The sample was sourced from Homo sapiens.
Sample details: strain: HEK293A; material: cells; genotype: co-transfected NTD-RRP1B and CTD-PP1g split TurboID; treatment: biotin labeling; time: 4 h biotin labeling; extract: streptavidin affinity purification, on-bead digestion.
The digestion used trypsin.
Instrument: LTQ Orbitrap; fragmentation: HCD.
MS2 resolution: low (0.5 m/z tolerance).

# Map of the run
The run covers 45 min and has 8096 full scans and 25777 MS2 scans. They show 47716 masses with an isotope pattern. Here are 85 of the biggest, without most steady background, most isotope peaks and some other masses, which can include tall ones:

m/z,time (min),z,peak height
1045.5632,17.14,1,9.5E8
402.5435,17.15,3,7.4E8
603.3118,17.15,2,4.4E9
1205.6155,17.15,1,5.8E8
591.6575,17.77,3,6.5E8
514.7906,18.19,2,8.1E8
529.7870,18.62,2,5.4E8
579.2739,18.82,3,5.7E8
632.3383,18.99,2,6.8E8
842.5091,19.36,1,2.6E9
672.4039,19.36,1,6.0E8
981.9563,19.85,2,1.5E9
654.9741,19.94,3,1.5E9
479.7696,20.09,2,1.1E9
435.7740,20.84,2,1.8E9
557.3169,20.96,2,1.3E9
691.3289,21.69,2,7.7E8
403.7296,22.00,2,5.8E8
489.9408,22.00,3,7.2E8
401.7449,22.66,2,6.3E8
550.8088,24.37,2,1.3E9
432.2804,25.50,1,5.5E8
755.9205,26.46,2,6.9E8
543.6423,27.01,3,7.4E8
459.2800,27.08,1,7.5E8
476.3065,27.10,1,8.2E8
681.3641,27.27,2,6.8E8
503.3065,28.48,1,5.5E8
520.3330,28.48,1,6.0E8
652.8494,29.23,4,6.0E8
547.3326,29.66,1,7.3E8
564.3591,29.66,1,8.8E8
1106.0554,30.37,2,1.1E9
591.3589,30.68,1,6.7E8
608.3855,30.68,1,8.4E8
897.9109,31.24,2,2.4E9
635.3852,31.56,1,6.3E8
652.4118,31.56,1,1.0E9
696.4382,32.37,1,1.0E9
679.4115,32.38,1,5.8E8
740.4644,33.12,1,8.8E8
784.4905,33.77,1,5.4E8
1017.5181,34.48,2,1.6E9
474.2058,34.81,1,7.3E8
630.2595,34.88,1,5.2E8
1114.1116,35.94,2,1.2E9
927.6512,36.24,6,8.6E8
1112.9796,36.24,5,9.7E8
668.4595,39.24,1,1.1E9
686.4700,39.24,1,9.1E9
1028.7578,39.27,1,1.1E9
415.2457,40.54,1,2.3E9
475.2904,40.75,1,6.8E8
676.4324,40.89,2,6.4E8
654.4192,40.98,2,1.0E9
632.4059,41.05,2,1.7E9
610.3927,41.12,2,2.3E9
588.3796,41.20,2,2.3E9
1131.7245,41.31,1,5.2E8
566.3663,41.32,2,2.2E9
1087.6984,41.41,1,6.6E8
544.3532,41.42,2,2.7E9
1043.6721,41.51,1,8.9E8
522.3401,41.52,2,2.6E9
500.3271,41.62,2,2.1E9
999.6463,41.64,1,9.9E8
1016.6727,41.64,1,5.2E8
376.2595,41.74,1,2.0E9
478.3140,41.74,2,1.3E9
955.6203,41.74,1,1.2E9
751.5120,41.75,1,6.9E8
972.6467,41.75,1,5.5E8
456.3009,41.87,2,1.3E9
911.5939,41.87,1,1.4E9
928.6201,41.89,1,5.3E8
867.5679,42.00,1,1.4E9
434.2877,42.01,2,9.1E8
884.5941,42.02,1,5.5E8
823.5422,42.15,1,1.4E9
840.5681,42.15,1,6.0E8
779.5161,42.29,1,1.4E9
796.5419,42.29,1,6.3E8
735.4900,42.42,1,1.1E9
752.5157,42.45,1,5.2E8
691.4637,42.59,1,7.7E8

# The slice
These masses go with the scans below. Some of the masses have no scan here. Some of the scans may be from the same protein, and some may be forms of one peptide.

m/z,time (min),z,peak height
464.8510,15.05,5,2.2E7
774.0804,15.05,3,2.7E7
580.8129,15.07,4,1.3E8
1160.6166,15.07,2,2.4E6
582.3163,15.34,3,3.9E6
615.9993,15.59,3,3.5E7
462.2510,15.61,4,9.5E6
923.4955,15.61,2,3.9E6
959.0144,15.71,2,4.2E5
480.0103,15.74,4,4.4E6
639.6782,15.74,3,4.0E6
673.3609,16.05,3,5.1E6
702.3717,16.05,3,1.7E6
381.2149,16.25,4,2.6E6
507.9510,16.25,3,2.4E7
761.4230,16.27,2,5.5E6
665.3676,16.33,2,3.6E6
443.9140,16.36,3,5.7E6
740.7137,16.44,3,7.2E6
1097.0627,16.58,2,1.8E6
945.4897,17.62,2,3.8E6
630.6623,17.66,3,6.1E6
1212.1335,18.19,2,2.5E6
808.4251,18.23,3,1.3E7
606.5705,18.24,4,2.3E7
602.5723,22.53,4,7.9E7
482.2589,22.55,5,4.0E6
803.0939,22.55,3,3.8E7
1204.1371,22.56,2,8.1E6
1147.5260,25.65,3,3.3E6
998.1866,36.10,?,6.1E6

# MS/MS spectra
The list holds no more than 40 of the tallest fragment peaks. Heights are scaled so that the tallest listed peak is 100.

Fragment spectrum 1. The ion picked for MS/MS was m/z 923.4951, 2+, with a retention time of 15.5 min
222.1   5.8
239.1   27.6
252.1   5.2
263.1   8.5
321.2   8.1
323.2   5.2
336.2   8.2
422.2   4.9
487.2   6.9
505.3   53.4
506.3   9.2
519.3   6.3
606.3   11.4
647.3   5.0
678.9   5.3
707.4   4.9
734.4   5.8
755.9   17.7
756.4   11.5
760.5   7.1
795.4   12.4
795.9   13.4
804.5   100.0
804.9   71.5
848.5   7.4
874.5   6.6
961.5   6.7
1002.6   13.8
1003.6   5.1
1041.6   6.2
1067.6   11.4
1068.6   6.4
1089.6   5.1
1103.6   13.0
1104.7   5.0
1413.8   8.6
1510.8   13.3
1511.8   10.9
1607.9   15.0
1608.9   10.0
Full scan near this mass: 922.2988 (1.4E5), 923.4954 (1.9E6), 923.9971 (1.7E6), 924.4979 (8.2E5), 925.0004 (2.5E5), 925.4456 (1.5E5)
Fragment ions: [(321.2, "y3+"), (505.3, "y5+"), (606.3, "y6+"), (734.4, "y7+"), (848.5, "y8+"), (961.5, "y9+"), (1089.6, "y10+"), (678.9, "y13++"), (1413.8, "y14+"), (707.4, "y14++"), (1510.8, "y15+"), (755.9, "y15++"), (1607.9, "y16+"), (804.5, "y16++"), (239.1, "b2+"), (336.2, "b3+"), (487.2, "y5-H2O+"), (795.4, "y16-H2O++"), (222.1, "b2-NH3+"), (506.3, "y5+ iso1"), (1511.8, "y15+ iso1"), (1608.9, "y16+ iso1")]
Top hit: THPPGPAVQLNKTPSSSK (secure)
Protein: Ribosomal RNA processing protein 1 homolog B (RRP1B, Q14684)

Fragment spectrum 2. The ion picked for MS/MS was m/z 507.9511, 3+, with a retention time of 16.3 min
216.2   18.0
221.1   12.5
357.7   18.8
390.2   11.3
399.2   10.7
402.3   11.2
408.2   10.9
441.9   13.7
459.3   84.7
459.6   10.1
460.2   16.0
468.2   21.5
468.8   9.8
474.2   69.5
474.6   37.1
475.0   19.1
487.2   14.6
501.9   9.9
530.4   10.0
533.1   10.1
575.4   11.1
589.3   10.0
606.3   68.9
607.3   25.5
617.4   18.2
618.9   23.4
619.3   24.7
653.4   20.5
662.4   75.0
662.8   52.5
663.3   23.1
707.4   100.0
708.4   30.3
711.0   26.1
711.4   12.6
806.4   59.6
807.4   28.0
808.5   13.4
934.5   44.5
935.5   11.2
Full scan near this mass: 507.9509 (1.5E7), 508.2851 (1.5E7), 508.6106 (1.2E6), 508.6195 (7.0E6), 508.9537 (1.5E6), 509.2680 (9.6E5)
Fragment ions: [(402.3, "y3+"), (459.3, "y4+"), (606.3, "y5+"), (707.4, "y6+"), (806.4, "y7+"), (934.5, "y8+"), (575.4, "y10++"), (619.3, "y11++"), (662.4, "y12++"), (441.9, "y12+++"), (711.0, "y13++"), (474.2, "y13+++"), (408.2, "b8++"), (617.4, "b12++"), (589.3, "y5-NH3+"), (653.4, "y12-H2O++"), (399.2, "b8-H2O++"), (607.3, "y5+ iso1"), (708.4, "y6+ iso1"), (807.4, "y7+ iso1"), (935.5, "y8+ iso1")]
Top hit: TPSSSKKVTFGLNR (secure)
Protein: Ribosomal RNA processing protein 1 homolog B (RRP1B, Q14684)

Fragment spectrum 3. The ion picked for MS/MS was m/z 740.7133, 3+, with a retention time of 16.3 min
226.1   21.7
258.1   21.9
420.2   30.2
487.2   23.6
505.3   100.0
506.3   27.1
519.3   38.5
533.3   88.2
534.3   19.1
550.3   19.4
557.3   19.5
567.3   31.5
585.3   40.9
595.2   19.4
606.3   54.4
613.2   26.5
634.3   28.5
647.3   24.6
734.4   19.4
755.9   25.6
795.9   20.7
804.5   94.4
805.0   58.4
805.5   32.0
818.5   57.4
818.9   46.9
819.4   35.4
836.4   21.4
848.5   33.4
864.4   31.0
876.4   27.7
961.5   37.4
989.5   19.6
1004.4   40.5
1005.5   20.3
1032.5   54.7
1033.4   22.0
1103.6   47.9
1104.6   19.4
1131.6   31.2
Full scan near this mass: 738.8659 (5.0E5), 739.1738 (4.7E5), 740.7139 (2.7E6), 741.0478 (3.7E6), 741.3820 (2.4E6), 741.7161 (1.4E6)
Fragment ions: no assignments
Top hit: unknown

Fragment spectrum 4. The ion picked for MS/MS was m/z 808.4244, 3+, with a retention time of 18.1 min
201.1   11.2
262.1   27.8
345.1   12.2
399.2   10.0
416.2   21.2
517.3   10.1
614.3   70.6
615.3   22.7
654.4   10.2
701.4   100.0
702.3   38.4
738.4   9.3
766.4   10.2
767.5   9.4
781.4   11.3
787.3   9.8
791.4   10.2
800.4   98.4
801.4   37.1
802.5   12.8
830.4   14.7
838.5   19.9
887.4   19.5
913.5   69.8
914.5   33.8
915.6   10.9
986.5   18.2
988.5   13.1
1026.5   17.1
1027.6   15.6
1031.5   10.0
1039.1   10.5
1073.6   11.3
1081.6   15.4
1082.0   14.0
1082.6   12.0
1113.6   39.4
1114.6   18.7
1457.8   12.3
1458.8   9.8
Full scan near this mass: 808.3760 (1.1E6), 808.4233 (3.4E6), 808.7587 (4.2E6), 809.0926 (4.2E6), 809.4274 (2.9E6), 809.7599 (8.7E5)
Fragment ions: [(416.2, "y4+"), (517.3, "y5+"), (614.3, "y6+"), (701.4, "y7+"), (800.4, "y8+"), (913.5, "y9+"), (1026.5, "y10+"), (1113.6, "y11+"), (1457.8, "y14+"), (1031.5, "y19++"), (399.2, "y4-NH3+"), (986.5, "y18-H2O++"), (345.1, "b3-H2O+"), (262.1, "b2+ or y2+"), (1081.6, "b20++ or y20++"), (615.3, "y6+ iso1"), (702.3, "y7+ iso1"), (801.4, "y8+ iso1"), (914.5, "y9+ iso1"), (1114.6, "y11+ iso1"), (1458.8, "y14+ iso1")]
Top hit: NM[Oxidation]TAEFKKTDKSILVSPTGPSR (secure)
Protein: Ribosomal RNA processing protein 1 homolog B (RRP1B, Q14684)

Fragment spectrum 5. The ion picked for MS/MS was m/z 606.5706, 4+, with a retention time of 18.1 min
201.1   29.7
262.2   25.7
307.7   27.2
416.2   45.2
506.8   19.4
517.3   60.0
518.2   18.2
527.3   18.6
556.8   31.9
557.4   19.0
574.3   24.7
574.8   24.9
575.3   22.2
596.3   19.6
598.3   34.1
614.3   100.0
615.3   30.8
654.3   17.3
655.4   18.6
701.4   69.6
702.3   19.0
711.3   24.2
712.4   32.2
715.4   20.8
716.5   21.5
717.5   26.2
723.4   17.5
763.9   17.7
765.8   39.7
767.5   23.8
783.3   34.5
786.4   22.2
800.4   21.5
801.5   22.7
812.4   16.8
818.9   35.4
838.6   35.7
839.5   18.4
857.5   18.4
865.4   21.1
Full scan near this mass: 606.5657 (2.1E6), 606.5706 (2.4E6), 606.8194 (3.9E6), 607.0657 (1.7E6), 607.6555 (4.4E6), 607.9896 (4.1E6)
Same neutral mass as scan 4, at another charge and at about the same time. Shared peaks include scan 4's y4+, y5+, y6+, y7+ and y8+.
Fragment ions: [(262.2, "y2+"), (416.2, "y4+"), (517.3, "y5+"), (614.3, "y6+"), (307.7, "y6++"), (701.4, "y7+"), (800.4, "y8+"), (557.4, "y11++"), (857.5, "y16++"), (812.4, "b14++"), (596.3, "y6-H2O+"), (518.2, "y5+ iso1"), (615.3, "y6+ iso1"), (702.3, "y7+ iso1")]
Top hit: NM[Oxidation]TAEFKKTDKSILVSPTGPSR (probable)
Protein: Ribosomal RNA processing protein 1 homolog B (RRP1B, Q14684)

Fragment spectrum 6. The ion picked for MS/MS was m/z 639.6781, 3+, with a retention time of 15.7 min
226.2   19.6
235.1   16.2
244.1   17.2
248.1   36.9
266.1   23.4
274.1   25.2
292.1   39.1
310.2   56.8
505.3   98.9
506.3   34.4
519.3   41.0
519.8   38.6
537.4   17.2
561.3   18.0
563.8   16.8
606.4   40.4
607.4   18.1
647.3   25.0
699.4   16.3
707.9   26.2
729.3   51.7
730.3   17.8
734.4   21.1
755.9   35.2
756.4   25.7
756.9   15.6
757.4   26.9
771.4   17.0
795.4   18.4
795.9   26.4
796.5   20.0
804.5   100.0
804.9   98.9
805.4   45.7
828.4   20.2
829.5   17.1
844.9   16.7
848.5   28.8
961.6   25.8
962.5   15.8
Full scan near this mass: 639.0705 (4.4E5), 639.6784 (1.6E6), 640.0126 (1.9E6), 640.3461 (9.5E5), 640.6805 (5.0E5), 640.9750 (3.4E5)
Against scan 1, the neutral mass is about 71.04 Da heavier. Shared peaks include scan 1's y5+, y6+, y7+, y8+, y9+, y15++ and y16++. Shifted by that mass: scan 1's b2+ to 310.2 (b3+ here).
Fragment ions: [(505.3, "y5+"), (606.4, "y6+"), (734.4, "y7+"), (848.5, "y8+"), (961.6, "y9+"), (707.9, "y14++"), (756.4, "y15++"), (804.5, "y16++"), (310.2, "b3+"), (561.3, "b6+"), (729.3, "b8+"), (828.4, "b9+"), (795.4, "y16-H2O++"), (292.1, "b3-H2O+"), (647.3, "b13-H2O++"), (506.3, "y5+ iso1"), (607.4, "y6+ iso1"), (730.3, "b8+ iso1"), (962.5, "y9+ iso1")]
Top hit: ATHPPGPAVQLNKTPSSSK (secure)
Protein: Ribosomal RNA processing protein 1 homolog B (RRP1B, Q14684)

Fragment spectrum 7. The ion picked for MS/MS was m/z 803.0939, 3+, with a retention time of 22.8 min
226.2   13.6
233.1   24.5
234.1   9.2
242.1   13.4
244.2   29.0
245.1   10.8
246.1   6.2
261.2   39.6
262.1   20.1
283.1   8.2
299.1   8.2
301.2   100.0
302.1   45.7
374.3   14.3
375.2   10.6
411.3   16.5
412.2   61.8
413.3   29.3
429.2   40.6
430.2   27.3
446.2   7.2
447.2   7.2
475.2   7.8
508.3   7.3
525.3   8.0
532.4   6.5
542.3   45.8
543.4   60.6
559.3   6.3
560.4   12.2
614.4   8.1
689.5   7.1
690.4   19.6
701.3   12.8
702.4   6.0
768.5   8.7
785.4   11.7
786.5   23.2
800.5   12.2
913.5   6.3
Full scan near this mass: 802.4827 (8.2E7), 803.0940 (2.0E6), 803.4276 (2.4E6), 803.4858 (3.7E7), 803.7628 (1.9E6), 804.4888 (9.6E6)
Against scan 4, the neutral mass is about 15.99 Da lighter. Recurring here: scan 4's y6+, y7+, y8+ and y9+.
Fragment ions: [(614.4, "y6+"), (701.3, "y7+"), (800.5, "y8+"), (913.5, "y9+"), (412.2, "b7++"), (244.2, "y2-H2O+"), (702.4, "y7+ iso1")]
Top hit: NMTAEFKKTDKSILVSPTGPSR (probable)
Protein: Ribosomal RNA processing protein 1 homolog B (RRP1B, Q14684)

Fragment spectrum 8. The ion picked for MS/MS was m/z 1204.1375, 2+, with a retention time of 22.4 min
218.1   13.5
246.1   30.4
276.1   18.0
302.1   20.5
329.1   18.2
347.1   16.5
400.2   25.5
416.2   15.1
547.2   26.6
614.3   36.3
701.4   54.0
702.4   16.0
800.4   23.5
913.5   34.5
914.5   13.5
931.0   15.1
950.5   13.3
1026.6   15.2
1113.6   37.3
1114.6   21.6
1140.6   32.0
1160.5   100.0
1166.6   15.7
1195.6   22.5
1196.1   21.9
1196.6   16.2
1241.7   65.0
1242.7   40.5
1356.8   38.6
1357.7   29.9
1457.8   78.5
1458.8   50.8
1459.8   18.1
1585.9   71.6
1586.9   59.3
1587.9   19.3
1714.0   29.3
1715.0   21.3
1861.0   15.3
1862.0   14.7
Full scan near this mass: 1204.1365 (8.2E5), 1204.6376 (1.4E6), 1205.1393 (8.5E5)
Same neutral mass as scan 7, in a different charge state and at about the same time. The peaks in common include scan 7's y6+, y7+, y8+ and y9+.
Fragment ions: [(416.2, "y4+"), (614.3, "y6+"), (701.4, "y7+"), (800.4, "y8+"), (913.5, "y9+"), (1026.6, "y10+"), (1113.6, "y11+"), (1241.7, "y12+"), (1356.8, "y13+"), (1457.8, "y14+"), (1585.9, "y15+"), (1714.0, "y16+"), (1861.0, "y17+"), (931.0, "y17++"), (246.1, "b2+"), (347.1, "b3+"), (547.2, "b5+"), (950.5, "b8+"), (1166.6, "b10+"), (329.1, "b3-H2O+"), (400.2, "b4-H2O+"), (218.1, "a2+"), (1196.1, "parent-NH3++"), (702.4, "y7+ iso1"), (914.5, "y9+ iso1"), (1114.6, "y11+ iso1"), (1242.7, "y12+ iso1"), (1357.7, "y13+ iso1"), (1458.8, "y14+ iso1"), (1586.9, "y15+ iso1"), (1715.0, "y16+ iso1"), (1862.0, "y17+ iso1")]
Top hit: NMTAEFKKTDKSILVSPTGPSR (secure)
Protein: Ribosomal RNA processing protein 1 homolog B (RRP1B, Q14684)

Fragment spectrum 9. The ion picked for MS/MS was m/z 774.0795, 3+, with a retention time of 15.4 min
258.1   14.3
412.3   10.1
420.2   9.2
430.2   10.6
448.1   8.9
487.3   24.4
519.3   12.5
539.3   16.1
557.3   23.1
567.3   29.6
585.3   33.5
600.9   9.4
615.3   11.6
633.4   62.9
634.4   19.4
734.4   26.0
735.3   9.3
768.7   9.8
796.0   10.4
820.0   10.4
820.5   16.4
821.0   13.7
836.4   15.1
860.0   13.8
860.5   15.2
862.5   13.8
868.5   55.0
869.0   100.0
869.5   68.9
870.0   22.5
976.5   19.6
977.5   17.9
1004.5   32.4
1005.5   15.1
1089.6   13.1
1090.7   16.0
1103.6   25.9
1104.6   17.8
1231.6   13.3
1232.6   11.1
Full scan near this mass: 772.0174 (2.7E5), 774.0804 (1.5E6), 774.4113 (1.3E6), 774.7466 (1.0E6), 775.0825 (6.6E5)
Fragment ions: [(633.4, "y6+"), (734.4, "y7+"), (862.5, "y8+"), (976.5, "y9+"), (1089.6, "y10+"), (820.0, "y16++"), (868.5, "y17++"), (448.1, "b5+"), (585.3, "b6+"), (836.4, "b9+"), (1004.5, "b11+"), (1103.6, "b12+"), (1231.6, "b13+"), (519.3, "y5-NH3+"), (615.3, "y6-H2O+"), (430.2, "b5-H2O+"), (567.3, "b6-H2O+"), (420.2, "a5+"), (557.3, "a6+"), (258.1, "b3-H2O+ or y2-NH3+"), (634.4, "y6+ iso1"), (735.3, "y7+ iso1"), (1005.5, "b11+ iso1"), (1104.6, "b12+ iso1"), (1232.6, "b13+ iso1")]
Top hit: SSTATHPPGPAVQLNKTPSSSKK (secure)
Protein: Ribosomal RNA processing protein 1 homolog B (RRP1B, Q14684)

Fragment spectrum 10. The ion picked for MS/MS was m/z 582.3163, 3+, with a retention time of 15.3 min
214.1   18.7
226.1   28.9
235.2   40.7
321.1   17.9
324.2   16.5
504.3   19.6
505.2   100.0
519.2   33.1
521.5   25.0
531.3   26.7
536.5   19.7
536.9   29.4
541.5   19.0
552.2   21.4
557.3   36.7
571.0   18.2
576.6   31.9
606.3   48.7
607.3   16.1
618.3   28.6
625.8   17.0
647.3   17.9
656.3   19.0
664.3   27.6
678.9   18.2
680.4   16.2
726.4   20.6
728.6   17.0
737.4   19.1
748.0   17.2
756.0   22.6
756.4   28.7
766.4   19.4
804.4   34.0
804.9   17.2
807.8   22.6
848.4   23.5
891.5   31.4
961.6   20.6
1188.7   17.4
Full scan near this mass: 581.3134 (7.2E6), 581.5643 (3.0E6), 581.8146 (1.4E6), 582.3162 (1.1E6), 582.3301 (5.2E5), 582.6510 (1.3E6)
Compared with scan 1, this peptide measures about 101.05 Da lighter. Shared peaks include scan 1's y3+, y5+, y6+, y8+, y9+, y13++, y15++ and y16++. Shifted by that mass: that scan's b3+ to 235.2 (b2+ here).
Fragment ions: [(321.1, "y3+"), (505.2, "y5+"), (606.3, "y6+"), (848.4, "y8+"), (961.6, "y9+"), (1188.7, "y11+"), (678.9, "y13++"), (756.0, "y15++"), (804.4, "y16++"), (235.2, "b2+"), (557.3, "b6+"), (656.3, "b7+"), (536.5, "y10-H2O++"), (766.4, "b8-H2O+"), (576.6, "parent-H2O+++"), (607.3, "y6+ iso1")]
Top hit: HPPGPAVQLNKTPSSSK (secure)
Protein: Ribosomal RNA processing protein 1 homolog B (RRP1B, Q14684)

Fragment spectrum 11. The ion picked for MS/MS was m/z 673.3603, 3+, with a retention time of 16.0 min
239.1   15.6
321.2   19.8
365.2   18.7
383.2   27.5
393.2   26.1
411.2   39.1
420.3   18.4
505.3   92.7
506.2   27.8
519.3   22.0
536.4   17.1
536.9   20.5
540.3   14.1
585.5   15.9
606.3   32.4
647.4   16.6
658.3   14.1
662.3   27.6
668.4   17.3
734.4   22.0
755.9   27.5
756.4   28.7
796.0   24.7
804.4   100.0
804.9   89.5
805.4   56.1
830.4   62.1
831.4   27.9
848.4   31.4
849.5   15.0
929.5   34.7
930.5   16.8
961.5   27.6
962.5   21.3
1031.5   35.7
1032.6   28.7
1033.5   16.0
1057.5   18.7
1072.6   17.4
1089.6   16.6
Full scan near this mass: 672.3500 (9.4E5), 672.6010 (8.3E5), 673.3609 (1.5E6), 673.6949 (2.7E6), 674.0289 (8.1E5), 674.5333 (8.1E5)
Relative to scan 6, this peptide measures about 101.05 Da heavier. Shared peaks include scan 6's y5+, y6+, y7+, y8+, y9+, y15++ and y16++. Moved by the same mass: scan 6's b3+ to 411.2 (b4+ here), b6+ to 662.3 (b7+ here), b8+ to 830.4 (b9+ here), b9+ to 929.5 (b10+ here).
Fragment ions: [(321.2, "y3+"), (505.3, "y5+"), (606.3, "y6+"), (734.4, "y7+"), (848.4, "y8+"), (961.5, "y9+"), (1089.6, "y10+"), (756.4, "y15++"), (804.4, "y16++"), (411.2, "b4+"), (662.3, "b7+"), (830.4, "b9+"), (929.5, "b10+"), (1057.5, "b11+"), (1072.6, "y10-NH3+"), (393.2, "b4-H2O+"), (383.2, "a4+"), (506.2, "y5+ iso1"), (930.5, "b10+ iso1"), (962.5, "y9+ iso1")]
Top hit: TATHPPGPAVQLNKTPSSSK (secure)
Protein: Ribosomal RNA processing protein 1 homolog B (RRP1B, Q14684)

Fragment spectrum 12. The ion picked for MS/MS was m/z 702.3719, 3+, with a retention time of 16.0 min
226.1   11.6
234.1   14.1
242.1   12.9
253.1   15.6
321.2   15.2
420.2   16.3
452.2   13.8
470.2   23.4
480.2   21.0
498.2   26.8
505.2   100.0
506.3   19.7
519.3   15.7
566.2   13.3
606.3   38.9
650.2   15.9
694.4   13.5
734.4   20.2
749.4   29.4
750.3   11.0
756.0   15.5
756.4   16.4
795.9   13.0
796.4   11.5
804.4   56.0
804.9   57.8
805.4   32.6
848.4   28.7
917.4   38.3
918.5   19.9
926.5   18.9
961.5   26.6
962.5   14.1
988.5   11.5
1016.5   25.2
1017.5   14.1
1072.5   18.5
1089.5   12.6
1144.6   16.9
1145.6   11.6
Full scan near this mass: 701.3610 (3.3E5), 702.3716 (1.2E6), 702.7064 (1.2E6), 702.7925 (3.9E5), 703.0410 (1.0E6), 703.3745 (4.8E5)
Compared with scan 11, this peptide measures about 87.03 Da heavier. The two peak together, so the shorter may have broken off the longer in the ion source. The peaks in common include that scan's y5+, y6+, y7+, y8+, y9+, y10+, y15++ and y16++. Shifted by that mass: scan 11's b4+ to 498.2 (b5+ here), b7+ to 749.4 (b8+ here), b9+ to 917.4 (b10+ here), b10+ to 1016.5 (b11+ here), b11+ to 1144.6 (b12+ here).
Fragment ions: [(234.1, "y2+"), (321.2, "y3+"), (505.2, "y5+"), (253.1, "y5++"), (606.3, "y6+"), (734.4, "y7+"), (848.4, "y8+"), (961.5, "y9+"), (1089.5, "y10+"), (756.0, "y15++"), (804.4, "y16++"), (498.2, "b5+"), (749.4, "b8+"), (917.4, "b10+"), (1016.5, "b11+"), (1144.6, "b12+"), (1072.5, "y10-NH3+"), (242.1, "b3-H2O+"), (480.2, "b5-H2O+"), (470.2, "a5+"), (506.3, "y5+ iso1"), (918.5, "b10+ iso1"), (962.5, "y9+ iso1"), (1017.5, "b11+ iso1"), (1145.6, "b12+ iso1")]
Top hit: STATHPPGPAVQLNKTPSSSK (secure)
Protein: Ribosomal RNA processing protein 1 homolog B (RRP1B, Q14684)

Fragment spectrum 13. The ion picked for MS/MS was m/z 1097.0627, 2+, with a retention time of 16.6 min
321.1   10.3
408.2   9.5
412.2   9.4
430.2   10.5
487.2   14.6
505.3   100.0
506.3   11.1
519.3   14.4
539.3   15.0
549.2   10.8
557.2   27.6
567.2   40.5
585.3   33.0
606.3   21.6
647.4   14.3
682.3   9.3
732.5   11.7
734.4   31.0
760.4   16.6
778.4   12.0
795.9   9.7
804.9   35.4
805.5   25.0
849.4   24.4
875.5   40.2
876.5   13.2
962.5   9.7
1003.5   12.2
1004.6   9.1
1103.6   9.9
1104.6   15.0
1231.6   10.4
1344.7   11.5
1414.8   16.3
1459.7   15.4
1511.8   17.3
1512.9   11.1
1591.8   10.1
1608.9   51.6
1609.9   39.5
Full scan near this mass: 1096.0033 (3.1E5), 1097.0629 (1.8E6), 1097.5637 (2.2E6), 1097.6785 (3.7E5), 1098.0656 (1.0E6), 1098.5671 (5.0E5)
Against scan 12, the neutral mass is about 88.02 Da heavier. The peaks in common include that scan's y3+, y5+, y6+ and y7+.
Fragment ions: [(321.1, "y3+"), (408.2, "y4+"), (505.3, "y5+"), (606.3, "y6+"), (734.4, "y7+"), (849.4, "y8+"), (962.5, "y9+"), (1414.8, "y14+"), (1511.8, "y15+"), (1608.9, "y16+"), (804.9, "y16++"), (585.3, "b6+"), (682.3, "b7+"), (1103.6, "b12+"), (1231.6, "b13+"), (1344.7, "b14+"), (1459.7, "b15+"), (487.2, "y5-H2O+"), (1591.8, "y16-NH3+"), (795.9, "y16-H2O++"), (430.2, "b5-H2O+"), (567.2, "b6-H2O+"), (557.2, "a6+"), (506.3, "y5+ iso1"), (1512.9, "y15+ iso1"), (1609.9, "y16+ iso1")]
Top hit: SSTATHPPGPAVQLN[Deamidated]KTPSSSK (secure)
Protein: Ribosomal RNA processing protein 1 homolog B (RRP1B, Q14684)

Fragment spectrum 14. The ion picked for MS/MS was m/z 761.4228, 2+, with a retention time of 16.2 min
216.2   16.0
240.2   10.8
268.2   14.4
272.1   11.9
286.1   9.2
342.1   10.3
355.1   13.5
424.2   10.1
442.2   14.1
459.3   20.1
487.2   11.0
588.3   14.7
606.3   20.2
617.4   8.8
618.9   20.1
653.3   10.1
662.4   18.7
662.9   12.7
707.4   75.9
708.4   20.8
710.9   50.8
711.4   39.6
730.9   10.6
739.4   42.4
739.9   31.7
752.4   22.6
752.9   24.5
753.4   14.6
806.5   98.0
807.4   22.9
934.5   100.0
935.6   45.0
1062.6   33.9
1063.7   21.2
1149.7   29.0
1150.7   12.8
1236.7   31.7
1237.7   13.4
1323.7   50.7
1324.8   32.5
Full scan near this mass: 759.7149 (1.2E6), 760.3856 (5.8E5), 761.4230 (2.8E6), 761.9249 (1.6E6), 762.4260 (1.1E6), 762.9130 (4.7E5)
Same neutral mass as scan 2, in a different charge state and at about the same time. Recurring here: scan 2's y4+, y5+, y6+, y7+, y8+, y11++, y12++ and y13++.
Fragment ions: [(459.3, "y4+"), (606.3, "y5+"), (707.4, "y6+"), (806.5, "y7+"), (934.5, "y8+"), (1062.6, "y9+"), (1149.7, "y10+"), (1236.7, "y11+"), (618.9, "y11++"), (1323.7, "y12+"), (662.4, "y12++"), (710.9, "y13++"), (286.1, "b3+"), (588.3, "b6+"), (617.4, "b12++"), (272.1, "y2-NH3+"), (653.3, "y12-H2O++"), (268.2, "b3-H2O+"), (355.1, "b4-H2O+"), (442.2, "b5-H2O+ or y4-NH3+"), (752.4, "parent-H2O++"), (708.4, "y6+ iso1"), (807.4, "y7+ iso1"), (935.6, "y8+ iso1"), (1150.7, "y10+ iso1"), (1237.7, "y11+ iso1"), (1324.8, "y12+ iso1")]
Top hit: TPSSSKKVTFGLNR (secure)
Protein: Ribosomal RNA processing protein 1 homolog B (RRP1B, Q14684)

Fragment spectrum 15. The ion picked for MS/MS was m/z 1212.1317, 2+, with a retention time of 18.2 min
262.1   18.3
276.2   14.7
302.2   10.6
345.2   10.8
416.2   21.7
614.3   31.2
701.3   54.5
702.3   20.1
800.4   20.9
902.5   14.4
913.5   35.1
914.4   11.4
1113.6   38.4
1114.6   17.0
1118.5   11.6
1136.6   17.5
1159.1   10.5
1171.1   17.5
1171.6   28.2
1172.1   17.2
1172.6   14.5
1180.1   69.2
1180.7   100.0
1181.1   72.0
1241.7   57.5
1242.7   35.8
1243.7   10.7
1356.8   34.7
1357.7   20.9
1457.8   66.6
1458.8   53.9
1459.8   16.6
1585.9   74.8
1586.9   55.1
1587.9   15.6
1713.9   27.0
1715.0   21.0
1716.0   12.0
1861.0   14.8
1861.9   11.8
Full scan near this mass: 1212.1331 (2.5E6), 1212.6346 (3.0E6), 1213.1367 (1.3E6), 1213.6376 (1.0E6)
Same neutral mass as scan 4, in a different charge state and at about the same time. Recurring here: that scan's y4+, y6+, y7+, y8+, y9+, y11+ and y14+.
Fragment ions: [(416.2, "y4+"), (614.3, "y6+"), (701.3, "y7+"), (800.4, "y8+"), (913.5, "y9+"), (1113.6, "y11+"), (1241.7, "y12+"), (1356.8, "y13+"), (1457.8, "y14+"), (1585.9, "y15+"), (1713.9, "y16+"), (1861.0, "y17+"), (345.2, "b3-H2O+"), (262.1, "b2+ or y2+"), (702.3, "y7+ iso1"), (914.4, "y9+ iso1"), (1114.6, "y11+ iso1"), (1242.7, "y12+ iso1"), (1357.7, "y13+ iso1"), (1458.8, "y14+ iso1"), (1586.9, "y15+ iso1"), (1715.0, "y16+ iso1"), (1861.9, "y17+ iso1")]
Top hit: NM[Oxidation]TAEFKKTDKSILVSPTGPSR (secure)
Protein: Ribosomal RNA processing protein 1 homolog B (RRP1B, Q14684)

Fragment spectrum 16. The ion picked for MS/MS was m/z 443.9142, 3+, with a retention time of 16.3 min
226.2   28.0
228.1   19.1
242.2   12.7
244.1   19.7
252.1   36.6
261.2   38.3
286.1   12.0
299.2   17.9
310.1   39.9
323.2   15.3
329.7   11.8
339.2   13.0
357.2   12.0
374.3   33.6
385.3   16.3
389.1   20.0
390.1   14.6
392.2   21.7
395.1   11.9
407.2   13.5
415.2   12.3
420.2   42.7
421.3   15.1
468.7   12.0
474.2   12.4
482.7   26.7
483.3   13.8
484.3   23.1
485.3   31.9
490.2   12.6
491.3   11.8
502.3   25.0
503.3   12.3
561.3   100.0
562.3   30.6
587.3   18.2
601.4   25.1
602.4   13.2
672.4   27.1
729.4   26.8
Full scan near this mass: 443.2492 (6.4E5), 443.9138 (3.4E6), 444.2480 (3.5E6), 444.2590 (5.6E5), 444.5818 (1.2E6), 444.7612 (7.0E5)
Compared with scan 6, this peptide measures about 587.29 Da lighter. Shared peaks include scan 6's b3+, b6+ and b8+. Moved by the same mass: that scan's y8+ to 261.2 (y2+ here), y9+ to 374.3 (y3+ here).
Fragment ions: [(261.2, "y2+"), (374.3, "y3+"), (502.3, "y4+"), (601.4, "y5+"), (672.4, "y6+"), (385.3, "y7++"), (420.2, "y12+++"), (310.1, "b3+"), (407.2, "b4+"), (561.3, "b6+"), (329.7, "b7++"), (729.4, "b8+"), (415.2, "b9++"), (244.1, "y2-NH3+"), (484.3, "y4-H2O+"), (485.3, "y4-NH3+"), (562.3, "b6+ iso1"), (602.4, "y5+ iso1")]
Top hit: ATHPPGPAVQLNK (secure)
Protein: Ribosomal RNA processing protein 1 homolog B (RRP1B, Q14684)

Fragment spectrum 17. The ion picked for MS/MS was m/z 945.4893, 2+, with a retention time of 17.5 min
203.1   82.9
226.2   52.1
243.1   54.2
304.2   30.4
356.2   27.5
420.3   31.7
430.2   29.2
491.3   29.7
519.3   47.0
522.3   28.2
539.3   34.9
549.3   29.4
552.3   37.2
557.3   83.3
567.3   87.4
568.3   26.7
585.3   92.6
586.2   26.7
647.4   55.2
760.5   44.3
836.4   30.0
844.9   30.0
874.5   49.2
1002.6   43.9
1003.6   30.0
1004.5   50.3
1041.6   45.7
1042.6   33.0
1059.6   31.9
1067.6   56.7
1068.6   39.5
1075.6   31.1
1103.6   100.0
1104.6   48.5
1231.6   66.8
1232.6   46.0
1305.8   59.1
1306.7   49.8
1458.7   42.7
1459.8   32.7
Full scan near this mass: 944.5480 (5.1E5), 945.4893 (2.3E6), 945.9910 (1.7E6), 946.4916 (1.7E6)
Compared with scan 9, this peptide measures about 430.25 Da lighter. The peaks in common include that scan's b6+, b9+, b11+, b12+ and b13+. Moved by the same mass: that scan's y6+ to 203.1 (y2+ here), y7+ to 304.2 (y3+ here).
Fragment ions: [(203.1, "y2+"), (304.2, "y3+"), (1305.8, "y13+"), (585.3, "b6+"), (836.4, "b9+"), (1004.5, "b11+"), (1103.6, "b12+"), (552.3, "b12++"), (1231.6, "b13+"), (1458.7, "b15+"), (430.2, "b5-H2O+"), (567.3, "b6-H2O+"), (420.3, "a5+"), (557.3, "a6+"), (568.3, "b6-H2O+ iso1"), (586.2, "b6+ iso1"), (1104.6, "b12+ iso1"), (1232.6, "b13+ iso1"), (1306.7, "y13+ iso1"), (1459.8, "b15+ iso1")]
Top hit: SSTATHPPGPAVQLNKTPS (probable)
Protein: Ribosomal RNA processing protein 1 homolog B (RRP1B, Q14684)

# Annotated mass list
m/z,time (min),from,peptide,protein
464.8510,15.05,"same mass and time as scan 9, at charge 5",SSTATHPPGPAVQLNKTPSSSKK,RRP1B
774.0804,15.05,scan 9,SSTATHPPGPAVQLNKTPSSSKK,RRP1B
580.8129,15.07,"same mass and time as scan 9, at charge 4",SSTATHPPGPAVQLNKTPSSSKK,RRP1B
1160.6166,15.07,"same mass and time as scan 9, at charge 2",SSTATHPPGPAVQLNKTPSSSKK,RRP1B
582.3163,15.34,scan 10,HPPGPAVQLNKTPSSSK,RRP1B
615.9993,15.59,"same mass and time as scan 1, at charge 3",THPPGPAVQLNKTPSSSK,RRP1B
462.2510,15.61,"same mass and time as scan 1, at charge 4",THPPGPAVQLNKTPSSSK,RRP1B
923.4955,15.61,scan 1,THPPGPAVQLNKTPSSSK,RRP1B
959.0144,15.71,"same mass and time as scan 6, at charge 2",ATHPPGPAVQLNKTPSSSK,RRP1B
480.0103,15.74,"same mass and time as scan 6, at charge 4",ATHPPGPAVQLNKTPSSSK,RRP1B
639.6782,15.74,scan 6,ATHPPGPAVQLNKTPSSSK,RRP1B
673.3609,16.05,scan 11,TATHPPGPAVQLNKTPSSSK,RRP1B
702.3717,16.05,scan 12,STATHPPGPAVQLNKTPSSSK,RRP1B
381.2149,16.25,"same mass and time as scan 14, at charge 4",TPSSSKKVTFGLNR,RRP1B
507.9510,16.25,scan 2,TPSSSKKVTFGLNR,RRP1B
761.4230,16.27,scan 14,TPSSSKKVTFGLNR,RRP1B
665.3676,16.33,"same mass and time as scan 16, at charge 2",ATHPPGPAVQLNK,RRP1B
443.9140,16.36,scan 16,ATHPPGPAVQLNK,RRP1B
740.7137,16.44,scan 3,no label,-
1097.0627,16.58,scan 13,SSTATHPPGPAVQLN[Deamidated]KTPSSSK,RRP1B
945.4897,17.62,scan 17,SSTATHPPGPAVQLNKTPS,RRP1B
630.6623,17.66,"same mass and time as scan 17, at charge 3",SSTATHPPGPAVQLNKTPS,RRP1B
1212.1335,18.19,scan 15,NM[Oxidation]TAEFKKTDKSILVSPTGPSR,RRP1B
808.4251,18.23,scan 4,NM[Oxidation]TAEFKKTDKSILVSPTGPSR,RRP1B
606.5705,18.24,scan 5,NM[Oxidation]TAEFKKTDKSILVSPTGPSR,RRP1B
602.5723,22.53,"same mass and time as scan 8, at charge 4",NMTAEFKKTDKSILVSPTGPSR,RRP1B
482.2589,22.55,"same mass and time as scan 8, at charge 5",NMTAEFKKTDKSILVSPTGPSR,RRP1B
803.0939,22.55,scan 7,NMTAEFKKTDKSILVSPTGPSR,RRP1B
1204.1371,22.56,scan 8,NMTAEFKKTDKSILVSPTGPSR,RRP1B
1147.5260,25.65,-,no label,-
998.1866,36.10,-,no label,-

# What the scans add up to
- Scans 1, 2, 4, 5, 6, 7, 8, 9, 10, 11, 12, 13, 14, 15, 16 and 17: 11 peptides of Ribosomal RNA processing protein 1 homolog B (RRP1B, Q14684). These scans cover residues 661-712 of its 758 residues.